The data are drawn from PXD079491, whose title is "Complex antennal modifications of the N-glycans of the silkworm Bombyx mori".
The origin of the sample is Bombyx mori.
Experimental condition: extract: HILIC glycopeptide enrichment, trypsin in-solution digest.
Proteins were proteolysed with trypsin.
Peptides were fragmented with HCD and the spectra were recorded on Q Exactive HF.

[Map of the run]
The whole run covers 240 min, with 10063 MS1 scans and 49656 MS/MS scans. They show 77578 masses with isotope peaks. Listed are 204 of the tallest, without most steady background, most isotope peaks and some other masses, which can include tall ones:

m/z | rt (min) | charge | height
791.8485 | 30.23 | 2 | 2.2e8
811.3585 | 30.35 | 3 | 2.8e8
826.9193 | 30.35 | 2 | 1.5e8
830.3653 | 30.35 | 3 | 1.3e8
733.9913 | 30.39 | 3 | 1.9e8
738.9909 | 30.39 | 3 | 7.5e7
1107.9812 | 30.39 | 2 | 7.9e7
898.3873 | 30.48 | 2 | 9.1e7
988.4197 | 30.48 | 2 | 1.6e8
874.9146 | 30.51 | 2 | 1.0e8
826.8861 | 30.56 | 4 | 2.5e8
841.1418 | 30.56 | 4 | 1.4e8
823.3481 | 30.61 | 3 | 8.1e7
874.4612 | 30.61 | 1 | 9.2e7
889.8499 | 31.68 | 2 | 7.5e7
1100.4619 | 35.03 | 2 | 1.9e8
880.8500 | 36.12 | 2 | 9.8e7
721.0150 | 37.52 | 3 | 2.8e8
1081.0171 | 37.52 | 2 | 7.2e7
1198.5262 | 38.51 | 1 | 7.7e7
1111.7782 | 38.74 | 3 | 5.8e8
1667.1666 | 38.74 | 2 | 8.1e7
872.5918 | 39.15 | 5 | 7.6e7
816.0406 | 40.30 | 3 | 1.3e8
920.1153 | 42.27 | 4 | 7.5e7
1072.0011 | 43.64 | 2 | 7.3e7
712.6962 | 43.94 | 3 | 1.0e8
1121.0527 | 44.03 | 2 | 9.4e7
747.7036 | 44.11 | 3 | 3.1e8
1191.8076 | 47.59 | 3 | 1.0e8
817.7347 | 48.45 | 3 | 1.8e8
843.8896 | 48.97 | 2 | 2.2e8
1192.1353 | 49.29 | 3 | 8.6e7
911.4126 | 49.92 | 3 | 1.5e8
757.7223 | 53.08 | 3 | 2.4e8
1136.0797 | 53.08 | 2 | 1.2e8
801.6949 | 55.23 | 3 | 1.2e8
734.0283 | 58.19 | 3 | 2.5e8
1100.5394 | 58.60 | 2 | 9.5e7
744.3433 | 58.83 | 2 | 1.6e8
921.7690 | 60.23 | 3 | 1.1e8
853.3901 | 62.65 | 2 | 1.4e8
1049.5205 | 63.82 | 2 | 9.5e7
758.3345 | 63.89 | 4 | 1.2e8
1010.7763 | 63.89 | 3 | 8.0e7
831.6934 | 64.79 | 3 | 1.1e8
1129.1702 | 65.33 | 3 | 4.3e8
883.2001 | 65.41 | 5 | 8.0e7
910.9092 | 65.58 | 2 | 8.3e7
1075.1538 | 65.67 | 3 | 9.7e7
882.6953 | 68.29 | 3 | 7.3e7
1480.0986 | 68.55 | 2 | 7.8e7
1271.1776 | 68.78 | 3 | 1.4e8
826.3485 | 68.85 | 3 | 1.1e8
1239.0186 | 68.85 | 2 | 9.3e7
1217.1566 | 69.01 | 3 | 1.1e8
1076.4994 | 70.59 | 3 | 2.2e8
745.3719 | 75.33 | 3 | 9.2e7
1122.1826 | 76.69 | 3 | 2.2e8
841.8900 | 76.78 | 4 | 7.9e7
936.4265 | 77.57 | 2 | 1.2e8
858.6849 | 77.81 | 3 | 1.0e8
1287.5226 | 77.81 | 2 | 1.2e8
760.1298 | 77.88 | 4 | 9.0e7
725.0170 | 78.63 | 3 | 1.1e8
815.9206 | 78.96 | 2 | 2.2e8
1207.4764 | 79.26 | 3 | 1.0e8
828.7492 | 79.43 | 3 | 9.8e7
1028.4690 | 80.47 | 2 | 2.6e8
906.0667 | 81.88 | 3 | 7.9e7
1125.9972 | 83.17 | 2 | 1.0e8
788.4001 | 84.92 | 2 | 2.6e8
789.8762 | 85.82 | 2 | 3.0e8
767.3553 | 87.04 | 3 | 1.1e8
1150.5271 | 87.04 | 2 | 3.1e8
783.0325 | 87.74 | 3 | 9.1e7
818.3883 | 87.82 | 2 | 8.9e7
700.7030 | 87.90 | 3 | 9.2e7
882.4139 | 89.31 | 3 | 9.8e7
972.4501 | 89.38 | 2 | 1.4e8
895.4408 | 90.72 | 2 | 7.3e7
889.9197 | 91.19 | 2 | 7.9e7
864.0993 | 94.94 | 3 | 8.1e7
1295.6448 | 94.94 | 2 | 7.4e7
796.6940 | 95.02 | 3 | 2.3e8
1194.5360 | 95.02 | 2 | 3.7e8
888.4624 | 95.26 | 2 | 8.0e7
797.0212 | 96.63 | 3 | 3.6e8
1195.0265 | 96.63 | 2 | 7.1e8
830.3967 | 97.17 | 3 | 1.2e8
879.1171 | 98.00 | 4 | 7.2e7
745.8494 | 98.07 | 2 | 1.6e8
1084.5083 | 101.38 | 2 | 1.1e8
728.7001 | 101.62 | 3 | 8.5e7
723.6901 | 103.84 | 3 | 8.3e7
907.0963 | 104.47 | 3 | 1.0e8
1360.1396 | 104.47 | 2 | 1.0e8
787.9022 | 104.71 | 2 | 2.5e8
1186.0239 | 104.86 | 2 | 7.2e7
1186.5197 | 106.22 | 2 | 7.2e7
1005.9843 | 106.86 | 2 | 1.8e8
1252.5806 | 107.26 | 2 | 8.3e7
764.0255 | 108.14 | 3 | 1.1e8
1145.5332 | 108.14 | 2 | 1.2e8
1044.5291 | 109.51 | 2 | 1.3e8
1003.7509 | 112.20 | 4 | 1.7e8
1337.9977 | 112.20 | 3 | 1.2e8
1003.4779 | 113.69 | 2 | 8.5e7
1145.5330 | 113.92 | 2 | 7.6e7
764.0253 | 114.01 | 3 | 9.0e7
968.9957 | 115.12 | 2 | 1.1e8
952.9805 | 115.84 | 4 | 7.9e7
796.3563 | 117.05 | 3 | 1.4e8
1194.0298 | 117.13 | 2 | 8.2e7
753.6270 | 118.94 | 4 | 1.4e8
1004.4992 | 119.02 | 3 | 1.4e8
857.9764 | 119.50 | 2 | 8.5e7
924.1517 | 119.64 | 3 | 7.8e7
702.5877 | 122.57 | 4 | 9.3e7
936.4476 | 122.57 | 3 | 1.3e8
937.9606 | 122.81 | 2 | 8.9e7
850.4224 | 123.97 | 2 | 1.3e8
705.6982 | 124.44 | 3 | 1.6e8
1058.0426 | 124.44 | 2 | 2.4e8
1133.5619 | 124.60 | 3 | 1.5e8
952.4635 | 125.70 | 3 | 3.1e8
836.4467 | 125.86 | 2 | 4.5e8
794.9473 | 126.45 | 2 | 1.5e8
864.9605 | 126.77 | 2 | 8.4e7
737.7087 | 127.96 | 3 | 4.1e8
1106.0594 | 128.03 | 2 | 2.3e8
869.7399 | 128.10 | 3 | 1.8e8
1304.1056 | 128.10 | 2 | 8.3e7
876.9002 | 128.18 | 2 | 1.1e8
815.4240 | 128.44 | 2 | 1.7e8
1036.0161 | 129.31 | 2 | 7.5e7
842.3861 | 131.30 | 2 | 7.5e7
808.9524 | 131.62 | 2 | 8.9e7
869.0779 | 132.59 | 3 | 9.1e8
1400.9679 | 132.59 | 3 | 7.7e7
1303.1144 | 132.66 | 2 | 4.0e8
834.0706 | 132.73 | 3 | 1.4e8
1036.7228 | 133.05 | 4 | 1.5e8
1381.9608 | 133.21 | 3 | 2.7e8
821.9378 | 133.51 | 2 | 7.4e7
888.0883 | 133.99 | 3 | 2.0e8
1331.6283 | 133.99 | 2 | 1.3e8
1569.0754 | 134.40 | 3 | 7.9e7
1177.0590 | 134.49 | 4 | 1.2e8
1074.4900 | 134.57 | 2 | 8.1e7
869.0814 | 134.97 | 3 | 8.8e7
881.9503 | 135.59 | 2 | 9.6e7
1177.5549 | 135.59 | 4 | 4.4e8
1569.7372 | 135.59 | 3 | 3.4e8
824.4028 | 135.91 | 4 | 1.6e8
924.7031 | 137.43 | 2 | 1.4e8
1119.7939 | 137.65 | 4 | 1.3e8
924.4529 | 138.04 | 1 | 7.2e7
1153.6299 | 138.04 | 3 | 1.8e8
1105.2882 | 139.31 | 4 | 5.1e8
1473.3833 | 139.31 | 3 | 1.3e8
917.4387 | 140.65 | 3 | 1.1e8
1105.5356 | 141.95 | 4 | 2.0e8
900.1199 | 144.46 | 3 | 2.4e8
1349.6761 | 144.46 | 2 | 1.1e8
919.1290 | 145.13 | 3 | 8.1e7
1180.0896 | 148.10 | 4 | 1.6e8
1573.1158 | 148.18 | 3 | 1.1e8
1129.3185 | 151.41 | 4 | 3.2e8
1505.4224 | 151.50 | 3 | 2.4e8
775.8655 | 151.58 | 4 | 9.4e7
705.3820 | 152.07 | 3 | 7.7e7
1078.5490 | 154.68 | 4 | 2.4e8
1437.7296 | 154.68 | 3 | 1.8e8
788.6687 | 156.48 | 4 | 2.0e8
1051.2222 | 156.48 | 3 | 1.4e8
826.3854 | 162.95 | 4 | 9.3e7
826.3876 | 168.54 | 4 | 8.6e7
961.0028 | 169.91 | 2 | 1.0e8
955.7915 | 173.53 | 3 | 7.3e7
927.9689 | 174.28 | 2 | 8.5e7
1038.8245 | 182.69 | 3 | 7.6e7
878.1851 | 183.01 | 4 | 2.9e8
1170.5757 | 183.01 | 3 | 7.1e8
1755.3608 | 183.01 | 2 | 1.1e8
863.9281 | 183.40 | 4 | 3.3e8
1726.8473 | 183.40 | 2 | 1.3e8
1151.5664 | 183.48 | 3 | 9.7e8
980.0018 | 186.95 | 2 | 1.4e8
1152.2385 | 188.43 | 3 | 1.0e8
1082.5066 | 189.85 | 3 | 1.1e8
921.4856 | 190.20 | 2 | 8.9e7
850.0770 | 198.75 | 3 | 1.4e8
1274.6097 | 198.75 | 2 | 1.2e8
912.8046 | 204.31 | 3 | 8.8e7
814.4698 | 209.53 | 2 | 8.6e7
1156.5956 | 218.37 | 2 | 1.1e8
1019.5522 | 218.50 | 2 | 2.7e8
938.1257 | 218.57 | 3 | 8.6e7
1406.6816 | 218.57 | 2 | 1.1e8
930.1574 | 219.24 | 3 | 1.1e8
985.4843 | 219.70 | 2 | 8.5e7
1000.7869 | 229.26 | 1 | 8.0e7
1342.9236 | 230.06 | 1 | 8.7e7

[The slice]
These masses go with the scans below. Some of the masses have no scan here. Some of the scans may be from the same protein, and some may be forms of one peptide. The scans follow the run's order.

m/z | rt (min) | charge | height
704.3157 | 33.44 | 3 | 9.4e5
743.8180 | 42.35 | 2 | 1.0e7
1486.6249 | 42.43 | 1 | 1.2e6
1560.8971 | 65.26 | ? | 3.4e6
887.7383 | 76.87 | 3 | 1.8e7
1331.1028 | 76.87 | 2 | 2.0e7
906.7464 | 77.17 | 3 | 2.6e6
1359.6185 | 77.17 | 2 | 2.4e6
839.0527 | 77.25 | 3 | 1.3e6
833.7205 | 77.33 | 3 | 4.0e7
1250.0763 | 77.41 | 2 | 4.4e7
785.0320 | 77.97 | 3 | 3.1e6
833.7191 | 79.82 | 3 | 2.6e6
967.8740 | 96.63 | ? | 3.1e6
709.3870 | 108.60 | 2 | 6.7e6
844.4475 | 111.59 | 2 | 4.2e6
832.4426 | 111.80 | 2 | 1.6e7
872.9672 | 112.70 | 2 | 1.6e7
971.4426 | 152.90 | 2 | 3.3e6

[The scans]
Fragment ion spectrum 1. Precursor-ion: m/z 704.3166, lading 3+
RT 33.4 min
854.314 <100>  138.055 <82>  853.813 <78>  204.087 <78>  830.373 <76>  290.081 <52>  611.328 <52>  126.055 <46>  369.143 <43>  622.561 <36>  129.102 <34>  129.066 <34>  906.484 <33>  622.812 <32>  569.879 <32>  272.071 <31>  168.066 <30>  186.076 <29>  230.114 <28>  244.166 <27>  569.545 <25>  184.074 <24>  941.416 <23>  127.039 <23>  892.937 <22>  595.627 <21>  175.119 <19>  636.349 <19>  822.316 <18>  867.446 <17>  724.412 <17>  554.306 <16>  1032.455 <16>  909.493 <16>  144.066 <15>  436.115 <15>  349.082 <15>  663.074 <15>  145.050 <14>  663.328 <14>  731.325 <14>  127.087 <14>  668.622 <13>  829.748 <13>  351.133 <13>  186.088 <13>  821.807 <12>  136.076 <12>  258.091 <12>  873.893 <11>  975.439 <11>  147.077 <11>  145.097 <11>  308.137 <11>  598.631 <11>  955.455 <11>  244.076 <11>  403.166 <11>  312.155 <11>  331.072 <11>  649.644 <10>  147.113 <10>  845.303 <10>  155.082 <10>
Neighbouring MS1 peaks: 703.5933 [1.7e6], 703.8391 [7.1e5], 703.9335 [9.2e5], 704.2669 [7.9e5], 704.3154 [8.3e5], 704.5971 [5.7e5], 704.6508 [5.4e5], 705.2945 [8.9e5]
Peptide call: TQAENDESASGANAEPHSAPK
Assignment confidence: 60%
Runners-up: none
Protein: PCI domain-containing protein (101746178, A0A8R1WFJ0), if the peptide is right
Ions assigned:
* 129.10 = y1-H2O
* 147.11 = y1
* 230.11 = b2
* 244.17 = y2
* 636.35 = y6
* 941.42 = y19(2+)

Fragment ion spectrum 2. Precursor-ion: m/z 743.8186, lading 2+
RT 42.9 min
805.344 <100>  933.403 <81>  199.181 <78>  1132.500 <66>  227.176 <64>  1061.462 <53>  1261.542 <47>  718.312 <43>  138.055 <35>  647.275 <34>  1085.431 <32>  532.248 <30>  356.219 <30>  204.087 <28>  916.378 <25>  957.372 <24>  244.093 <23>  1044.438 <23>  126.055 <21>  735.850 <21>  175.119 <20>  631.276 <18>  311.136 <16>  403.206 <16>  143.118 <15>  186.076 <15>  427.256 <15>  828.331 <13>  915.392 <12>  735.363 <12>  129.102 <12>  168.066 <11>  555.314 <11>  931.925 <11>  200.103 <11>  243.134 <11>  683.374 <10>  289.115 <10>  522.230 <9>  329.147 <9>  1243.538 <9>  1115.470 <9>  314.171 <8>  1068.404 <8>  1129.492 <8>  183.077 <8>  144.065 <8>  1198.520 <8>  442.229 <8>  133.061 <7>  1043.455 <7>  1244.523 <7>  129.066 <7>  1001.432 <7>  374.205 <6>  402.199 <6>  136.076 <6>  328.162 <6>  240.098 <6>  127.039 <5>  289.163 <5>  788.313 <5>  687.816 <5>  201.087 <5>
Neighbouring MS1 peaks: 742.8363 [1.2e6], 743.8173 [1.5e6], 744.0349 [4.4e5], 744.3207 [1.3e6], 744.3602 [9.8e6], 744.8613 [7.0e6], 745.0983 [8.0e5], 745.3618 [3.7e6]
Peptide call: SSNIQEC[Carbamidomethyl]NTYDR
Assignment confidence: 90%
Runners-up: none
Protein: Hemolin (A0A8R2R6D9)
Ions assigned:
* 136.08 = imm. Y
* 175.12 = y1
* 289.12 = b3
* 374.21 = a4
* 402.20 = b4
* 828.33 = y6
* 957.37 = y7
* 1068.40 = y8-NH3
* 1085.43 = y8
* 1198.52 = y9
Probably co-isolated: LLEAQQSADENNR (2+, m/z 744.36): b2 227.18, y2 289.16, b3 356.22, y3 403.21, b4 427.26, y4 532.25, b5 555.31, y5 647.28, b6 683.37, y6 718.31, y7 805.34, y8 933.40, y9 1061.46, y10 1132.50, y11 1261.54

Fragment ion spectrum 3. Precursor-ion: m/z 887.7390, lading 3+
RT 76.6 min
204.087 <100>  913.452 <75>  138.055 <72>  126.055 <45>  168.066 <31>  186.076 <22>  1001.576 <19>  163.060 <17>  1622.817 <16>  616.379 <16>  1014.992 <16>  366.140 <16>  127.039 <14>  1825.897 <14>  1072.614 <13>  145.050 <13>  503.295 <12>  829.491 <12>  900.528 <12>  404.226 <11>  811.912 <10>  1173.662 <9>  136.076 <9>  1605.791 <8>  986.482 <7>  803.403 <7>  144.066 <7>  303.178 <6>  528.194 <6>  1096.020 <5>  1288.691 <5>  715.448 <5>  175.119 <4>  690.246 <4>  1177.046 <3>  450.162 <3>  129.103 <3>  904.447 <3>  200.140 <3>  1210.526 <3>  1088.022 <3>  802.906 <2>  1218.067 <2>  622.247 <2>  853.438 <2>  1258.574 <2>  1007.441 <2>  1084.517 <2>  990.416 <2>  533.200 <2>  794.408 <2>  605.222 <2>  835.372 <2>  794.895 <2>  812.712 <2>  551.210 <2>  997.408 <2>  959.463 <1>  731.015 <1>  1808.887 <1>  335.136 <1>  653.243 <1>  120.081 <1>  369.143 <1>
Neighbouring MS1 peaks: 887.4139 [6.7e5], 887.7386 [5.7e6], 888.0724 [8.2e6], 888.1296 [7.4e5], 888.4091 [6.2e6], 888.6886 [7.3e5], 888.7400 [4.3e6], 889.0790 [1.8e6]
Peptide call: YGN[Glycan:HexNAc2Hex3Fuc1]DTATANVIVTGAR
Assignment confidence: 90%
Runners-up: none
Protein: Hemolin (A0A8R2R6D9)
Ions assigned:
* 136.08 = imm. Y
* 138.06 = oxonium HexNAc fragment
* 144.07 = oxonium HexNAc fragment
* 168.07 = oxonium HexNAc-2H2O
* 175.12 = y1
* 186.08 = oxonium HexNAc-H2O
* 204.09 = oxonium HexNAc
* 303.18 = y3
* 335.14 = b3
* 366.14 = oxonium HexHexNAc
* 404.23 = y4
* 450.16 = b4
* 503.30 = y5
* 528.19 = oxonium Hex2HexNAc
* 533.20 = b5-H2O
* 551.21 = b5
* 605.22 = b6-NH3
* 616.38 = y6
* 622.25 = b6
* 715.45 = y7
* 731.02 = Y3(3+)
* 811.91 = Y0(2+)
* 829.49 = y8
* 900.53 = y9
* 913.45 = Y1(2+)
* 986.48 = Y1+Fuc(2+)
* 990.42 = b10-NH3
* 1001.58 = y10
* 1007.44 = b10
* 1014.99 = Y2(2+)
* 1072.61 = y11
* 1088.02 = Y2+Fuc(2+)
* 1096.02 = Y3(2+)
* 1173.66 = y12
* 1177.05 = Y4(2+)
* 1288.69 = y13
* 1622.82 = Y0
* 1825.90 = Y1

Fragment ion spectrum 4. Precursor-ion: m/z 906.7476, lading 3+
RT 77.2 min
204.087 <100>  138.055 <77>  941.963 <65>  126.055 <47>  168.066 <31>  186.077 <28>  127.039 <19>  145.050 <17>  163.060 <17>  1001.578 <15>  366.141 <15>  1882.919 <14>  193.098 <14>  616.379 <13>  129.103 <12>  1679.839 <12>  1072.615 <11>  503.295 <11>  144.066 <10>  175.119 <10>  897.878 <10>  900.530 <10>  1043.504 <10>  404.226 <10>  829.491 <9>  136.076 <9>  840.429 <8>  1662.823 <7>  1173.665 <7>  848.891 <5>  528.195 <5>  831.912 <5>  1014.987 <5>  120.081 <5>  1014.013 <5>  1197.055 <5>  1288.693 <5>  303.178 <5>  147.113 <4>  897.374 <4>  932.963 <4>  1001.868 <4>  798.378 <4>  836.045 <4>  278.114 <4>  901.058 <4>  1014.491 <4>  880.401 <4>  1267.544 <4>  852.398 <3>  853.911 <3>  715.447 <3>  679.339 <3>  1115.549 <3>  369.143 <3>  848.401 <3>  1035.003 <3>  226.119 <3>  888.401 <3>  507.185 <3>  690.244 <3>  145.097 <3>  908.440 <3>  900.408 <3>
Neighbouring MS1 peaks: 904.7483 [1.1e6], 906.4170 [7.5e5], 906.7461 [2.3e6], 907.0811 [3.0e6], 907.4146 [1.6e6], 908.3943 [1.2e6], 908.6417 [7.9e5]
Peptide call: unidentified

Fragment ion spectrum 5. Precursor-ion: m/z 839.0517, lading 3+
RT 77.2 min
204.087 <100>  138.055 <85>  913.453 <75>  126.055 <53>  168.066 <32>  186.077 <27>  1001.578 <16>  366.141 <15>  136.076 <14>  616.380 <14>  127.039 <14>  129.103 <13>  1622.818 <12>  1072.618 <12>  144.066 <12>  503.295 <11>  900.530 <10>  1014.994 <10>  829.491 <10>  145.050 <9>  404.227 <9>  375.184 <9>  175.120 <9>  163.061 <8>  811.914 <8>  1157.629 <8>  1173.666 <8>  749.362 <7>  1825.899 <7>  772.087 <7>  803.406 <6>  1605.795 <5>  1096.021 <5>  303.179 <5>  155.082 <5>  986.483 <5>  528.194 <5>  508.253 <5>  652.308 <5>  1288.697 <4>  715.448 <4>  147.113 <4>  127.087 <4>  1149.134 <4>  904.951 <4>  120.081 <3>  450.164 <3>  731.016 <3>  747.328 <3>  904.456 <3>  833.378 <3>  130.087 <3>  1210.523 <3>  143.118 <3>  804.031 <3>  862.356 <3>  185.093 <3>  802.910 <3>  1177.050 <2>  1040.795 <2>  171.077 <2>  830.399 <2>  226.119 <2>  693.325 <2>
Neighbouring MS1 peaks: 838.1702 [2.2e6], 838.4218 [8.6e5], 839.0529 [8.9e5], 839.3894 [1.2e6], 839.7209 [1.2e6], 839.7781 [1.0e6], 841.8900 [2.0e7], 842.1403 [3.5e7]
Peptide call: YGNDTATANVIVTGAR, glycosylated (about 892 Da of glycan, composition uncertain)
Assignment confidence: 90%
Runners-up: none
Protein: Hemolin (A0A8R2R6D9)
Ions assigned:
* 136.08 = imm. Y
* 138.06 = oxonium HexNAc fragment
* 144.07 = oxonium HexNAc fragment
* 168.07 = oxonium HexNAc-2H2O
* 175.12 = y1
* 186.08 = oxonium HexNAc-H2O
* 204.09 = oxonium HexNAc
* 303.18 = y3
* 366.14 = oxonium HexHexNAc
* 404.23 = y4
* 450.16 = b4
* 503.30 = y5
* 528.19 = oxonium Hex2HexNAc
* 616.38 = y6
* 715.45 = y7
* 731.02 = Y3(3+)
* 811.91 = Y0(2+)
* 829.49 = y8
* 900.53 = y9
* 913.45 = Y1(2+)
* 1001.58 = y10
* 1014.99 = Y2(2+)
* 1072.62 = y11
* 1096.02 = Y3(2+)
* 1173.67 = y12
* 1177.05 = Y4(2+)
* 1288.70 = y13
* 1622.82 = Y0
* 1825.90 = Y1

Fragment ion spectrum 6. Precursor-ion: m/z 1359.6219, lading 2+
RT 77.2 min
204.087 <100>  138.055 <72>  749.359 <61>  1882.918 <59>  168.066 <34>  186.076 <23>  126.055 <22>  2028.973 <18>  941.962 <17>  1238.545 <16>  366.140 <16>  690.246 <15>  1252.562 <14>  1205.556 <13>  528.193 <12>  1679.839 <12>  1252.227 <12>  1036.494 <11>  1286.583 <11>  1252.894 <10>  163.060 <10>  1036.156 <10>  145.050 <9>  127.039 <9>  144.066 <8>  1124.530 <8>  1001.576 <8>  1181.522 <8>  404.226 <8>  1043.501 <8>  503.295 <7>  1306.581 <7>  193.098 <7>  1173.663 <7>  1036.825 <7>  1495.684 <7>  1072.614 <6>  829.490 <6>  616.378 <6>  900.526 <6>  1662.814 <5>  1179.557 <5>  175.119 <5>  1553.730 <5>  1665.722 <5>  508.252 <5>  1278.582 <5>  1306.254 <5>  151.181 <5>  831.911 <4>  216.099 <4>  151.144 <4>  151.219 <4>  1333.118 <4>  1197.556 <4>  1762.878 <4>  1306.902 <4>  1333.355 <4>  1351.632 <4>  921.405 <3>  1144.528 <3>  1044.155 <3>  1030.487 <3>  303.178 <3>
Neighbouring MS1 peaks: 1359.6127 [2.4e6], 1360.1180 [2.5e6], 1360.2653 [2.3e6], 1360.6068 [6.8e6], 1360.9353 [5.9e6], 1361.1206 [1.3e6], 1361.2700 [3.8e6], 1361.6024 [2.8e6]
Peptide call: not identified

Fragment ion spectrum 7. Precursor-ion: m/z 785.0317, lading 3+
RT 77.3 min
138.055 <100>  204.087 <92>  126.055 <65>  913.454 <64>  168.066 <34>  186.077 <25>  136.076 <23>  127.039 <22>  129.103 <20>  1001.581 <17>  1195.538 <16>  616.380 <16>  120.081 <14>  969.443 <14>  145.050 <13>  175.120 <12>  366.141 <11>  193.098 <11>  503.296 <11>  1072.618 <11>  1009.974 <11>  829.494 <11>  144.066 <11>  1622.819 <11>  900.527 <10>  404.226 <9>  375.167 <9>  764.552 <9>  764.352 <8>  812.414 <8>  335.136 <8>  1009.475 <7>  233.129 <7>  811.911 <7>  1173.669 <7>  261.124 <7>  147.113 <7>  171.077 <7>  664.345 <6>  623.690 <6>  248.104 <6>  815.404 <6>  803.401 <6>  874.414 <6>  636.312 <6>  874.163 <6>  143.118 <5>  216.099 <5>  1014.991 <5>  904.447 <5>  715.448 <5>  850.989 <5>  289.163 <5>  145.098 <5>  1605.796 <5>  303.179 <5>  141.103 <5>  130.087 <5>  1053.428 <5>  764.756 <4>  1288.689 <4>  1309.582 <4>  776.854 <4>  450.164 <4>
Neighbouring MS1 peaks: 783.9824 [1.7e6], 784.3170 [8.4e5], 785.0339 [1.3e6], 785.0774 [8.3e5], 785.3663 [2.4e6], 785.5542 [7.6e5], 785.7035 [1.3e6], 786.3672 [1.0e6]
Peptide call: YGN[Glycan:HexNAc2Hex2]DTATANVIVTGAR
Assignment confidence: 90%
Runners-up: none
Protein: Hemolin (A0A8R2R6D9)
Ions assigned:
* 136.08 = imm. Y
* 138.06 = oxonium HexNAc fragment
* 144.07 = oxonium HexNAc fragment
* 168.07 = oxonium HexNAc-2H2O
* 175.12 = y1
* 186.08 = oxonium HexNAc-H2O
* 193.10 = a2
* 204.09 = oxonium HexNAc
* 303.18 = y3
* 335.14 = b3
* 366.14 = oxonium HexHexNAc
* 404.23 = y4
* 450.16 = b4
* 503.30 = y5
* 616.38 = y6
* 715.45 = y7
* 811.91 = Y0(2+)
* 812.41 = Y0(2+)+i
* 829.49 = y8
* 900.53 = y9
* 913.45 = Y1(2+)
* 1001.58 = y10
* 1014.99 = Y2(2+)
* 1072.62 = y11
* 1173.67 = y12
* 1288.69 = y13
* 1622.82 = Y0

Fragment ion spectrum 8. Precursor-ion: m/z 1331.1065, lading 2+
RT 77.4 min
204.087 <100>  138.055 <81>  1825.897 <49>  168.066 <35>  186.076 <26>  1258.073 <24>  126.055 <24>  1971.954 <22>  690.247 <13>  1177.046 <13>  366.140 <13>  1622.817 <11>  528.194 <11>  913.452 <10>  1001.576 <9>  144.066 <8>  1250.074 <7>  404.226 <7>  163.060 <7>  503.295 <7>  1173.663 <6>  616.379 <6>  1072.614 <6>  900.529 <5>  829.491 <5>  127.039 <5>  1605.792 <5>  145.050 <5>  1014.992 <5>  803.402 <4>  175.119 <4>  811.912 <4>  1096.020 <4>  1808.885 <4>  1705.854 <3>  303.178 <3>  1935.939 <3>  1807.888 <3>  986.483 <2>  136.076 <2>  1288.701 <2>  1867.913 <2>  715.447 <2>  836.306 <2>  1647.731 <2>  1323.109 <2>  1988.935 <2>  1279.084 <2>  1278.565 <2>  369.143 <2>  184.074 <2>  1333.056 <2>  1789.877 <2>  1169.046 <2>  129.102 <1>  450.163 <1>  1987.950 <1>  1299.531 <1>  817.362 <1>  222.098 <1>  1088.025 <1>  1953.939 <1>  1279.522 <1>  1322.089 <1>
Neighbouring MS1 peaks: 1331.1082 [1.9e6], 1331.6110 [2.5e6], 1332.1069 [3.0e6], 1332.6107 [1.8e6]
Peptide call: YGN[Glycan:HexNAc2Hex3Fuc1]DTATANVIVTGAR
Assignment confidence: 90%
Runners-up: none
Protein: Hemolin (A0A8R2R6D9)
Ions assigned:
* 136.08 = imm. Y
* 138.06 = oxonium HexNAc fragment
* 144.07 = oxonium HexNAc fragment
* 168.07 = oxonium HexNAc-2H2O
* 175.12 = y1
* 186.08 = oxonium HexNAc-H2O
* 204.09 = oxonium HexNAc
* 303.18 = y3
* 366.14 = oxonium HexHexNAc
* 404.23 = y4
* 450.16 = b4
* 503.30 = y5
* 528.19 = oxonium Hex2HexNAc
* 616.38 = y6
* 715.45 = y7
* 811.91 = Y0(2+)
* 829.49 = y8
* 900.53 = y9
* 913.45 = Y1(2+)
* 986.48 = Y1+Fuc(2+)
* 1001.58 = y10
* 1014.99 = Y2(2+)
* 1072.61 = y11
* 1088.03 = Y2+Fuc(2+)
* 1096.02 = Y3(2+)
* 1173.66 = y12
* 1177.05 = Y4(2+)
* 1258.07 = Y5(2+)
* 1622.82 = Y0
* 1825.90 = Y1
* 1971.95 = Y1+Fuc

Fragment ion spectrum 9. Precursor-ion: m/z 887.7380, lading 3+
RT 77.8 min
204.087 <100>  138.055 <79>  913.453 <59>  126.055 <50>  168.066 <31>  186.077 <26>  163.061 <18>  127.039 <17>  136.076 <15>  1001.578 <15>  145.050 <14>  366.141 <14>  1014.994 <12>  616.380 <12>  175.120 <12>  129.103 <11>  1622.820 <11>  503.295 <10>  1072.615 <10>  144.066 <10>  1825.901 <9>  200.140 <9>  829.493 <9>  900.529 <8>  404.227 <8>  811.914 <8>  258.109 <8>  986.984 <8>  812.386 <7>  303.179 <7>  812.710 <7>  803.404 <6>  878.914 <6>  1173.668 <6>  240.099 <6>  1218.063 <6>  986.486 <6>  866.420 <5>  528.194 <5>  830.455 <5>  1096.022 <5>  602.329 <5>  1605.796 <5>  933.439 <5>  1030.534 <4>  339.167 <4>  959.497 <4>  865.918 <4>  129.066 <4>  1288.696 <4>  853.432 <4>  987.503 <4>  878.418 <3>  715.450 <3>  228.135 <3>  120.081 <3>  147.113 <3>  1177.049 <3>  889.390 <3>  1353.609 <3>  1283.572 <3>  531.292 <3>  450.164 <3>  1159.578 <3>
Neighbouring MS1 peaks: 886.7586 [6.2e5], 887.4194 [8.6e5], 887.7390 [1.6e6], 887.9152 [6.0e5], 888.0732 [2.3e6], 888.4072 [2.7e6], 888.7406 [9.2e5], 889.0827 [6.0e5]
Peptide call: YGN[Glycan:HexNAc2Hex3Fuc1]DTATANVIVTGAR
Assignment confidence: 90%
Runners-up: none
Protein: Hemolin (A0A8R2R6D9)
Ions assigned:
* 129.07 = internal GA
* 136.08 = imm. Y
* 138.06 = oxonium HexNAc fragment
* 144.07 = oxonium HexNAc fragment
* 168.07 = oxonium HexNAc-2H2O
* 175.12 = y1
* 186.08 = oxonium HexNAc-H2O
* 204.09 = oxonium HexNAc
* 303.18 = y3
* 366.14 = oxonium HexHexNAc
* 404.23 = y4
* 450.16 = b4
* 503.30 = y5
* 528.19 = oxonium Hex2HexNAc
* 616.38 = y6
* 715.45 = y7
* 811.91 = Y0(2+)
* 829.49 = y8
* 900.53 = y9
* 913.45 = Y1(2+)
* 986.49 = Y1+Fuc(2+)
* 986.98 = Y1+Fuc(2+)+i
* 1001.58 = y10
* 1014.99 = Y2(2+)
* 1072.62 = y11
* 1096.02 = Y3(2+)
* 1173.67 = y12
* 1177.05 = Y4(2+)
* 1288.70 = y13
* 1622.82 = Y0
* 1825.90 = Y1

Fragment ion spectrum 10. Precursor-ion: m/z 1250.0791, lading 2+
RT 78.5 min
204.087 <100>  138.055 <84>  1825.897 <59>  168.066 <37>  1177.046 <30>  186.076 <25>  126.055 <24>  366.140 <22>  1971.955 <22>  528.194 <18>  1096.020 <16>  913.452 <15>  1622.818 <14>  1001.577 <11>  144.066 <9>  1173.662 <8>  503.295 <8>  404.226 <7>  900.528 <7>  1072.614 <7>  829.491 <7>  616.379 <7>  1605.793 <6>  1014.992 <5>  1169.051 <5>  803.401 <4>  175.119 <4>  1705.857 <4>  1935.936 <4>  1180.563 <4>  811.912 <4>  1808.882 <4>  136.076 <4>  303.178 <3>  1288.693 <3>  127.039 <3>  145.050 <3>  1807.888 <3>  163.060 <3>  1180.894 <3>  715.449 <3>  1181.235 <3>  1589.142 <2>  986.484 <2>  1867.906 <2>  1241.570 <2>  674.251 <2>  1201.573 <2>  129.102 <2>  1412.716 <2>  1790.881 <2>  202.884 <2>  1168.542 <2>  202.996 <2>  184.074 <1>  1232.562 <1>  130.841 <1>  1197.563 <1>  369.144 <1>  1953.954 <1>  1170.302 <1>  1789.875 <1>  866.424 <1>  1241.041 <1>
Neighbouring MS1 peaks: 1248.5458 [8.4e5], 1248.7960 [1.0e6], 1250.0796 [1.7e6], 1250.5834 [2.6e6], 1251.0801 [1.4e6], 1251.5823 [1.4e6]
Peptide call: YGN[Glycan:HexNAc2Hex2Fuc1]DTATANVIVTGAR
Assignment confidence: 90%
Runners-up: none
Protein: Hemolin (A0A8R2R6D9)
Ions assigned:
* 136.08 = imm. Y
* 138.06 = oxonium HexNAc fragment
* 144.07 = oxonium HexNAc fragment
* 168.07 = oxonium HexNAc-2H2O
* 175.12 = y1
* 186.08 = oxonium HexNAc-H2O
* 204.09 = oxonium HexNAc
* 303.18 = y3
* 366.14 = oxonium HexHexNAc
* 404.23 = y4
* 503.30 = y5
* 528.19 = oxonium Hex2HexNAc
* 616.38 = y6
* 715.45 = y7
* 811.91 = Y0(2+)
* 829.49 = y8
* 900.53 = y9
* 913.45 = Y1(2+)
* 986.48 = Y1+Fuc(2+)
* 1001.58 = y10
* 1014.99 = Y2(2+)
* 1072.61 = y11
* 1096.02 = Y3(2+)
* 1173.66 = y12
* 1177.05 = Y4(2+)
* 1288.69 = y13
* 1622.82 = Y0
* 1825.90 = Y1
* 1971.96 = Y1+Fuc

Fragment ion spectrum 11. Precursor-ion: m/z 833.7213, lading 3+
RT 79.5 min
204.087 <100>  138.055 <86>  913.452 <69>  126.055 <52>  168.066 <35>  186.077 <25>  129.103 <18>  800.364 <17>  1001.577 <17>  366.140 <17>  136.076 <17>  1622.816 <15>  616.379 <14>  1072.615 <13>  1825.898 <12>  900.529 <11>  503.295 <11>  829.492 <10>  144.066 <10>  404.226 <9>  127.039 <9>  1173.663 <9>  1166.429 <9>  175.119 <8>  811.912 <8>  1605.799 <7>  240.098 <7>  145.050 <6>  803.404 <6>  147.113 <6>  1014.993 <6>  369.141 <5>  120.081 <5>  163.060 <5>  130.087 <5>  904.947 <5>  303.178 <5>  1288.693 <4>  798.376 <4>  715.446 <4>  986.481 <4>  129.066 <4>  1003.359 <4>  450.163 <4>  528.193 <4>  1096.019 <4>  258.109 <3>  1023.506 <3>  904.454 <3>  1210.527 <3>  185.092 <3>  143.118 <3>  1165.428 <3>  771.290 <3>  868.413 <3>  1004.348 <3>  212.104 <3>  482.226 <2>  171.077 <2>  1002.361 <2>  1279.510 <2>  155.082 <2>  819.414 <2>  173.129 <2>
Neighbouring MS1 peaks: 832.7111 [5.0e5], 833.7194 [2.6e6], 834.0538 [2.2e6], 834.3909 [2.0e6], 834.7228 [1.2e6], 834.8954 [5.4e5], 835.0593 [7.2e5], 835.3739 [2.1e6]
Peptide call: YGN[Glycan:HexNAc2Hex2Fuc1]DTATANVIVTGAR
Assignment confidence: 90%
Runners-up: none
Protein: Hemolin (A0A8R2R6D9)
Ions assigned:
* 129.07 = internal GA
* 136.08 = imm. Y
* 138.06 = oxonium HexNAc fragment
* 144.07 = oxonium HexNAc fragment
* 168.07 = oxonium HexNAc-2H2O
* 175.12 = y1
* 186.08 = oxonium HexNAc-H2O
* 204.09 = oxonium HexNAc
* 303.18 = y3
* 366.14 = oxonium HexHexNAc
* 404.23 = y4
* 450.16 = b4
* 503.30 = y5
* 528.19 = oxonium Hex2HexNAc
* 616.38 = y6
* 715.45 = y7
* 811.91 = Y0(2+)
* 829.49 = y8
* 900.53 = y9
* 913.45 = Y1(2+)
* 986.48 = Y1+Fuc(2+)
* 1001.58 = y10
* 1014.99 = Y2(2+)
* 1072.62 = y11
* 1096.02 = Y3(2+)
* 1173.66 = y12
* 1288.69 = y13
* 1622.82 = Y0
* 1825.90 = Y1

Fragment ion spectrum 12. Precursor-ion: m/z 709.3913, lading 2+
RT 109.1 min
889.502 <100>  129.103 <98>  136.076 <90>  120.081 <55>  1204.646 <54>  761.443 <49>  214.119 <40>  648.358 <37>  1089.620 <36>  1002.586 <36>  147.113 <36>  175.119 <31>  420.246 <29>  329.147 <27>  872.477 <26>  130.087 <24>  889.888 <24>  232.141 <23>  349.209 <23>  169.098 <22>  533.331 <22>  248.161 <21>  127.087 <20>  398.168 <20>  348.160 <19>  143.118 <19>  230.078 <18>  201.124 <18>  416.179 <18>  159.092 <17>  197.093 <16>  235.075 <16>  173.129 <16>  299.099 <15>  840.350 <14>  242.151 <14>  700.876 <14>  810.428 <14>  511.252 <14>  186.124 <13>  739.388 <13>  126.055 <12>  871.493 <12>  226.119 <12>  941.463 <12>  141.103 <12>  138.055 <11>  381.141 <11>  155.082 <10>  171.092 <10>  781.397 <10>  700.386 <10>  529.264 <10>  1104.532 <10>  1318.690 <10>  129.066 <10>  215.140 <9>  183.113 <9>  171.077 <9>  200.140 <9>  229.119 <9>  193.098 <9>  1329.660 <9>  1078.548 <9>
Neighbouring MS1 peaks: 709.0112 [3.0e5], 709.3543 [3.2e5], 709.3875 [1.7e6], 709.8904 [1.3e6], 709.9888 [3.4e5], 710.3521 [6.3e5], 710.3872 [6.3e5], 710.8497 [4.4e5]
Peptide call: VNDSIQLDIATTK
Assignment confidence: 99%
Runners-up: none
Protein: Small ribosomal subunit protein eS4 (RpS4, Q5UAP0)
Ions assigned:
* 129.10 = y1-H2O
* 130.09 = y1-NH3
* 147.11 = y1
* 173.13 = internal SI-CO
* 183.11 = internal SI-H2O
* 186.12 = a2
* 197.09 = b2-NH3
* 201.12 = internal SI
* 214.12 = b2
* 229.12 = internal LD
* 230.08 = internal ND
* 242.15 = internal IQ
* 248.16 = y2
* 329.15 = b3
* 349.21 = y3
* 398.17 = b4-H2O
* 416.18 = b4
* 420.25 = y4
* 511.25 = b5-H2O
* 529.26 = b5
* 533.33 = y5
* 648.36 = y6
* 700.88 = prec-NH3(2+)
* 761.44 = y7
* 871.49 = y8-H2O
* 872.48 = y8-NH3
* 889.50 = y8
* 1002.59 = y9
* 1089.62 = y10
* 1204.65 = y11
* 1318.69 = y12

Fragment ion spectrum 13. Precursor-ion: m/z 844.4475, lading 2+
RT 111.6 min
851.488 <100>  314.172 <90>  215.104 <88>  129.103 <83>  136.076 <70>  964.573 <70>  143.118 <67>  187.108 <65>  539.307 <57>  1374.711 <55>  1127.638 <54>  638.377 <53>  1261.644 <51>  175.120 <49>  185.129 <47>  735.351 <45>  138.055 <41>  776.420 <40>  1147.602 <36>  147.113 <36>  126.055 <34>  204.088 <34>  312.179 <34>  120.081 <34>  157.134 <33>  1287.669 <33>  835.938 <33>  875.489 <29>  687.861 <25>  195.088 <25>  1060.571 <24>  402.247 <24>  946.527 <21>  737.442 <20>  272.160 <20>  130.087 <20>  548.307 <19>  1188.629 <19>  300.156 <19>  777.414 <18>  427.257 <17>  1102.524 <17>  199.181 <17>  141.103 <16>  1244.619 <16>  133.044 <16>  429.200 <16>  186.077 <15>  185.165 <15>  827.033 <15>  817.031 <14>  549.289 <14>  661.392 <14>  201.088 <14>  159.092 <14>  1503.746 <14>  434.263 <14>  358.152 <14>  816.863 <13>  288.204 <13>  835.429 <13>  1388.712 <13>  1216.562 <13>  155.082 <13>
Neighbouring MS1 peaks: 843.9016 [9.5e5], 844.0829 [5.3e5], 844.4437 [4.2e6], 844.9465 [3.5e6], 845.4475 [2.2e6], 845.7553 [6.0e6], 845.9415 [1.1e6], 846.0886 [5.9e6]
Peptide call: DVVLNSNAVDINSSIK
Assignment confidence: 99%
Runners-up: none
Protein: Hemolin (A0A8R2R6D9)
Ions assigned:
* 129.10 = y1-H2O
* 130.09 = y1-NH3
* 147.11 = y1
* 187.11 = a2
* 215.10 = b2
* 314.17 = b3
* 427.26 = b4
* 434.26 = y4
* 548.31 = y5
* 661.39 = y6
* 687.86 = y13(2+)
* 776.42 = y7
* 835.94 = prec-NH3(2+)
* 875.49 = y8
* 946.53 = y9
* 1060.57 = y10
* 1147.60 = y11
* 1244.62 = y12-NH3
* 1261.64 = y12

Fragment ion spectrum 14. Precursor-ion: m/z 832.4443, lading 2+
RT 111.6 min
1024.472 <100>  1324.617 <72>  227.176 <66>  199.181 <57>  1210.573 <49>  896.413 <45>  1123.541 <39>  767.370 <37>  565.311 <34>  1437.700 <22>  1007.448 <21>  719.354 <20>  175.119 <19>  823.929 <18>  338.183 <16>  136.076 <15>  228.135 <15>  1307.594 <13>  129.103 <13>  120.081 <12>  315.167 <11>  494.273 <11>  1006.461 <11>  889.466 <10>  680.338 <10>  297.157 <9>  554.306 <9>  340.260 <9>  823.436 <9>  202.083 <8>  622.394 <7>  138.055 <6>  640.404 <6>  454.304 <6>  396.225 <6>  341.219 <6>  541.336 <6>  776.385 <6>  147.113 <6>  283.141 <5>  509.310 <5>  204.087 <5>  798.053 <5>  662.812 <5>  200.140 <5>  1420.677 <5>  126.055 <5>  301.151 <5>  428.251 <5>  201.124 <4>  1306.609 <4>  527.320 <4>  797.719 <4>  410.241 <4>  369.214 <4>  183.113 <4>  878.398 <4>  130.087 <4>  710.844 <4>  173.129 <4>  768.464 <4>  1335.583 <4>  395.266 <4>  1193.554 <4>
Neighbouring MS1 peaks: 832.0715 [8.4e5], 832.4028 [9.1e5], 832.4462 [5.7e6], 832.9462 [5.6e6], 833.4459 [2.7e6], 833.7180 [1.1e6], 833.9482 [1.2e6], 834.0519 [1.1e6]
Peptide call: LLINSVQESDAGVYR
Assignment confidence: 99%
Runners-up: none
Protein: Hemolin (A0A8R2R6D9)
Ions assigned:
* 136.08 = imm. Y
* 175.12 = y1
* 199.18 = a2
* 200.14 = internal IN-CO
* 202.08 = internal NS
* 227.18 = b2
* 228.14 = internal IN
* 283.14 = internal NSV-H2O
* 297.16 = internal INS-H2O
* 301.15 = internal NSV
* 315.17 = internal INS
* 338.18 = y2
* 340.26 = b3
* 341.22 = internal LIN
* 428.25 = internal LINS
* 454.30 = b4
* 494.27 = y4
* 541.34 = b5
* 565.31 = y5
* 622.39 = b6-H2O
* 640.40 = b6
* 662.81 = y12(2+)
* 680.34 = y6
* 710.84 = y13-NH3(2+)
* 719.35 = y13(2+)
* 767.37 = y7
* 768.46 = b7
* 823.44 = prec-H2O(2+)
* 823.93 = prec-NH3(2+)
* 878.40 = y8-H2O
* 896.41 = y8
* 1006.46 = y9-H2O
* 1007.45 = y9-NH3
* 1024.47 = y9
* 1123.54 = y10
* 1193.55 = y11-NH3
* 1210.57 = y11
* 1306.61 = y12-H2O
* 1307.59 = y12-NH3
* 1324.62 = y12
* 1420.68 = y13-NH3
* 1437.70 = y13

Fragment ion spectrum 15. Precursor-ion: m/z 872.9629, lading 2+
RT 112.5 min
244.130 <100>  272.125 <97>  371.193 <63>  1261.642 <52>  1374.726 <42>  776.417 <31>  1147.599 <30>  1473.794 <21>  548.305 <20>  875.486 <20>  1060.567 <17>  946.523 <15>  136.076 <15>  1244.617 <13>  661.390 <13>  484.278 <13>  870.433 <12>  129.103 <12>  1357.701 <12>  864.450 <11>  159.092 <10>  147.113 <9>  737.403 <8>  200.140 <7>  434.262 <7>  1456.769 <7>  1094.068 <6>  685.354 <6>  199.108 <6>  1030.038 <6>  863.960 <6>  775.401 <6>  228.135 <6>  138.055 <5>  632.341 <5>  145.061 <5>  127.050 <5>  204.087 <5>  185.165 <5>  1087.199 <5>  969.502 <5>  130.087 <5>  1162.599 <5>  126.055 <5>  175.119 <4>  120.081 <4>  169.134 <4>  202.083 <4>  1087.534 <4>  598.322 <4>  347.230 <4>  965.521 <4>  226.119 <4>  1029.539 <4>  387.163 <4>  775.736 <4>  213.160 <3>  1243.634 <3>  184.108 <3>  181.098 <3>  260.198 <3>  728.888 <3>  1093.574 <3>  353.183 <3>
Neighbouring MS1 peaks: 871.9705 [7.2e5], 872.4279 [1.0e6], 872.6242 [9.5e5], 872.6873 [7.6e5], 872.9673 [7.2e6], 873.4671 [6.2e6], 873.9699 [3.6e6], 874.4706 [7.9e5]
Against scan 13, the neutral mass is about 57.03 Da heavier. Shared peaks include that scan's y5, y6, y7, y8, y9, y10, y11 and y12. Moved by the same mass: scan 13's b3 to 371.19, b4 to 484.28.
Peptide call: [Carbamidomethyl]-DVVLNSNAVDINSSIK
Assignment confidence: 70%
Runners-up: none
Protein: Hemolin (A0A8R2R6D9), if the peptide is right
Ions assigned:
* 129.10 = y1-H2O
* 130.09 = y1-NH3
* 145.06 = a1
* 147.11 = y1
* 185.17 = internal VL-CO
* 200.14 = internal LN-CO
* 202.08 = internal NS
* 213.16 = internal VL
* 228.14 = internal LN
* 244.13 = a2
* 260.20 = y2
* 272.13 = b2
* 347.23 = y3
* 353.18 = b3-H2O
* 371.19 = b3
* 387.16 = internal NSNA
* 434.26 = y4
* 484.28 = b4
* 548.31 = y5
* 598.32 = b5
* 661.39 = y6
* 685.35 = b6
* 728.89 = y14-NH3(2+)
* 737.40 = y14(2+)
* 776.42 = y7
* 863.96 = prec-H2O(2+)
* 864.45 = prec-NH3(2+)
* 870.43 = b8
* 875.49 = y8
* 946.52 = y9
* 969.50 = b9
* 1060.57 = y10
* 1147.60 = y11
* 1243.63 = y12-H2O
* 1244.62 = y12-NH3
* 1261.64 = y12
* 1357.70 = y13-NH3
* 1374.73 = y13
* 1456.77 = y14-NH3
* 1473.79 = y14

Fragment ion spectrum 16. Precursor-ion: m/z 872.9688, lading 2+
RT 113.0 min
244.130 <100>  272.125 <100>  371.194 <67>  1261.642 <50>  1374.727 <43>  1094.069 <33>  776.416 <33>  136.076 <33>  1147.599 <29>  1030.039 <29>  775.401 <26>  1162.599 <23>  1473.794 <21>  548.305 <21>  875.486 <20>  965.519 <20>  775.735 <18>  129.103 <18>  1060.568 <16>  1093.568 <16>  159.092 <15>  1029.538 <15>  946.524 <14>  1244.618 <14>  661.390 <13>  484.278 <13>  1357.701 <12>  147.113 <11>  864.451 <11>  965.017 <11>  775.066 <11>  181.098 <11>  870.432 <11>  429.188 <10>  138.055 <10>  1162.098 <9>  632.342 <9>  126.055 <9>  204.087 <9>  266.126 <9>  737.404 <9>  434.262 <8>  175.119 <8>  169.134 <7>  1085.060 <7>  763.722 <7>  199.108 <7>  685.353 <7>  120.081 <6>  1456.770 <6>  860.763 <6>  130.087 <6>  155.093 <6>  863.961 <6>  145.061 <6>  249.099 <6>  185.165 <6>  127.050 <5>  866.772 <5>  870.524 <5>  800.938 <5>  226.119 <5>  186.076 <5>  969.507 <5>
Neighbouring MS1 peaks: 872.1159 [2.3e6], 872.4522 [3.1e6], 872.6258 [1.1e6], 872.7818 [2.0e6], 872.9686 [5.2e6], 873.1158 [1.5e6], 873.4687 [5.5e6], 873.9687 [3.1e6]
Compared with scan 13, this peptide measures about 57.04 Da heavier. Shared peaks include that scan's y5, y6, y7, y8, y9, y10, y11 and y12.
Peptide call: [Carbamidomethyl]-DVVLNSNAVDINSSIK
Assignment confidence: 70%
Runners-up: none
Protein: Hemolin (A0A8R2R6D9), if the peptide is right
Ions assigned:
* 129.10 = y1-H2O
* 130.09 = y1-NH3
* 145.06 = a1
* 147.11 = y1
* 244.13 = a2
* 272.13 = b2
* 371.19 = b3
* 434.26 = y4
* 484.28 = b4
* 548.31 = y5
* 661.39 = y6
* 685.35 = b6
* 737.40 = y14(2+)
* 776.42 = y7
* 863.96 = prec-H2O(2+)
* 864.45 = prec-NH3(2+)
* 870.43 = b8
* 875.49 = y8
* 946.52 = y9
* 969.51 = b9
* 1060.57 = y10
* 1147.60 = y11
* 1244.62 = y12-NH3
* 1261.64 = y12
* 1357.70 = y13-NH3
* 1374.73 = y13
* 1456.77 = y14-NH3
* 1473.79 = y14

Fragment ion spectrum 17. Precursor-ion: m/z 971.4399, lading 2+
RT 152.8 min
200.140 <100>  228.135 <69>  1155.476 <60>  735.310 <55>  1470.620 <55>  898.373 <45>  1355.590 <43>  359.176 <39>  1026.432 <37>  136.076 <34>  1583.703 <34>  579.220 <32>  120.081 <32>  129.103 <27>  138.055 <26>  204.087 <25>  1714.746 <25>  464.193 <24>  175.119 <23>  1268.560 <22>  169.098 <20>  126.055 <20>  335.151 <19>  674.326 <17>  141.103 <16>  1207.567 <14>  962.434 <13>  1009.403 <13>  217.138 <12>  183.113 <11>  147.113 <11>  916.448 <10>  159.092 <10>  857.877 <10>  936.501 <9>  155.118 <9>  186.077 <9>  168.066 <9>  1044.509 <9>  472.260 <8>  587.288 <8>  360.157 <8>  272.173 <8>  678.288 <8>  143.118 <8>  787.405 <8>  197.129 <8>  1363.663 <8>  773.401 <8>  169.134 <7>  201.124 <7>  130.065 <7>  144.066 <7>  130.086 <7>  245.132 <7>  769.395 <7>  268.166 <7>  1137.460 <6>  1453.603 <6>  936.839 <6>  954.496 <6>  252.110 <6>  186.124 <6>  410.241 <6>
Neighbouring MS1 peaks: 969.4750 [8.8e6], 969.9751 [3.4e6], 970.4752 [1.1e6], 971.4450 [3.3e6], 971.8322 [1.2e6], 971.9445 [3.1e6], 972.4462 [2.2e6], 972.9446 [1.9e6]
Peptide call: NIMLDSLEQYGVDEC[Carbamidomethyl]R
Assignment confidence: 99%
Runners-up: none
Protein: Hemolin (A0A8R2R6D9)
Ions assigned:
* 136.08 = imm. Y
* 175.12 = y1
* 183.11 = internal SL-H2O
* 200.14 = a2
* 201.12 = internal SL
* 217.14 = internal IM-CO
* 228.14 = b2
* 245.13 = internal IM
* 335.15 = y2
* 359.18 = b3
* 360.16 = internal MLD
* 464.19 = y3
* 472.26 = b4
* 579.22 = y4
* 587.29 = b5
* 674.33 = b6
* 678.29 = y5
* 735.31 = y6
* 769.40 = b7-H2O
* 787.41 = b7
* 857.88 = y14(2+)
* 898.37 = y7
* 916.45 = b8
* 962.43 = prec-H2O(2+)
* 1009.40 = y8-NH3
* 1026.43 = y8
* 1044.51 = b9
* 1137.46 = y9-H2O
* 1155.48 = y9
* 1207.57 = b10
* 1268.56 = y10
* 1355.59 = y11
* 1363.66 = b12
* 1453.60 = y12-NH3
* 1470.62 = y12
* 1583.70 = y13
* 1714.75 = y14

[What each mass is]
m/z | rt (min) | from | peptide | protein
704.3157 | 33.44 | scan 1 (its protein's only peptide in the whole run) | TQAENDESASGANAEPHSAPK (uncertain) | PCI domain-containing protein (A0A8R1WFJ0), if the peptide is right (rests on one peptide)
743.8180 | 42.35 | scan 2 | SSNIQEC[Carbamidomethyl]NTYDR | Hemolin (A0A8R2R6D9)
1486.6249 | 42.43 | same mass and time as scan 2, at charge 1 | SSNIQEC[Carbamidomethyl]NTYDR | Hemolin (A0A8R2R6D9)
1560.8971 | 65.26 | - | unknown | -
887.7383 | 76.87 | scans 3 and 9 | YGN[Glycan:HexNAc2Hex3Fuc1]DTATANVIVTGAR | Hemolin (A0A8R2R6D9)
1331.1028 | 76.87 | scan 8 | YGN[Glycan:HexNAc2Hex3Fuc1]DTATANVIVTGAR | Hemolin (A0A8R2R6D9)
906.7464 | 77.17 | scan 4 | unknown | -
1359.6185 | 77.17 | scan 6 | unknown | -
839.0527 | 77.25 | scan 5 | YGNDTATANVIVTGAR carrying about 892 Da of N-glycan of unsettled composition | Hemolin (A0A8R2R6D9)
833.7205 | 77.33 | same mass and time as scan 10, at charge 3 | YGN[Glycan:HexNAc2Hex2Fuc1]DTATANVIVTGAR | Hemolin (A0A8R2R6D9)
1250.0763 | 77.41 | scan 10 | YGN[Glycan:HexNAc2Hex2Fuc1]DTATANVIVTGAR | Hemolin (A0A8R2R6D9)
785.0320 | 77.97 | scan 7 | YGN[Glycan:HexNAc2Hex2]DTATANVIVTGAR | Hemolin (A0A8R2R6D9)
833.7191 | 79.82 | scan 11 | YGN[Glycan:HexNAc2Hex2Fuc1]DTATANVIVTGAR | Hemolin (A0A8R2R6D9)
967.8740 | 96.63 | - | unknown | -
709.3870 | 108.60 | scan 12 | VNDSIQLDIATTK | RpS4
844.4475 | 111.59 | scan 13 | DVVLNSNAVDINSSIK | Hemolin (A0A8R2R6D9)
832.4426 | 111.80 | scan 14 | LLINSVQESDAGVYR | Hemolin (A0A8R2R6D9)
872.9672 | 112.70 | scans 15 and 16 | [Carbamidomethyl]-DVVLNSNAVDINSSIK (uncertain) | Hemolin (A0A8R2R6D9), if the peptide is right
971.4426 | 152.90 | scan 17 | NIMLDSLEQYGVDEC[Carbamidomethyl]R | Hemolin (A0A8R2R6D9)

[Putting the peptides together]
- Scans 2, 3, 5, 7, 8, 9, 10, 11, 13, 14 and 17: 5 peptides of Hemolin (A0A8R2R6D9). These scans cover residues 3166-3181, 3239-3253, 3529-3544 and 3777-3804 of its 4079 residues. Scans 15 and 16 may belong here too.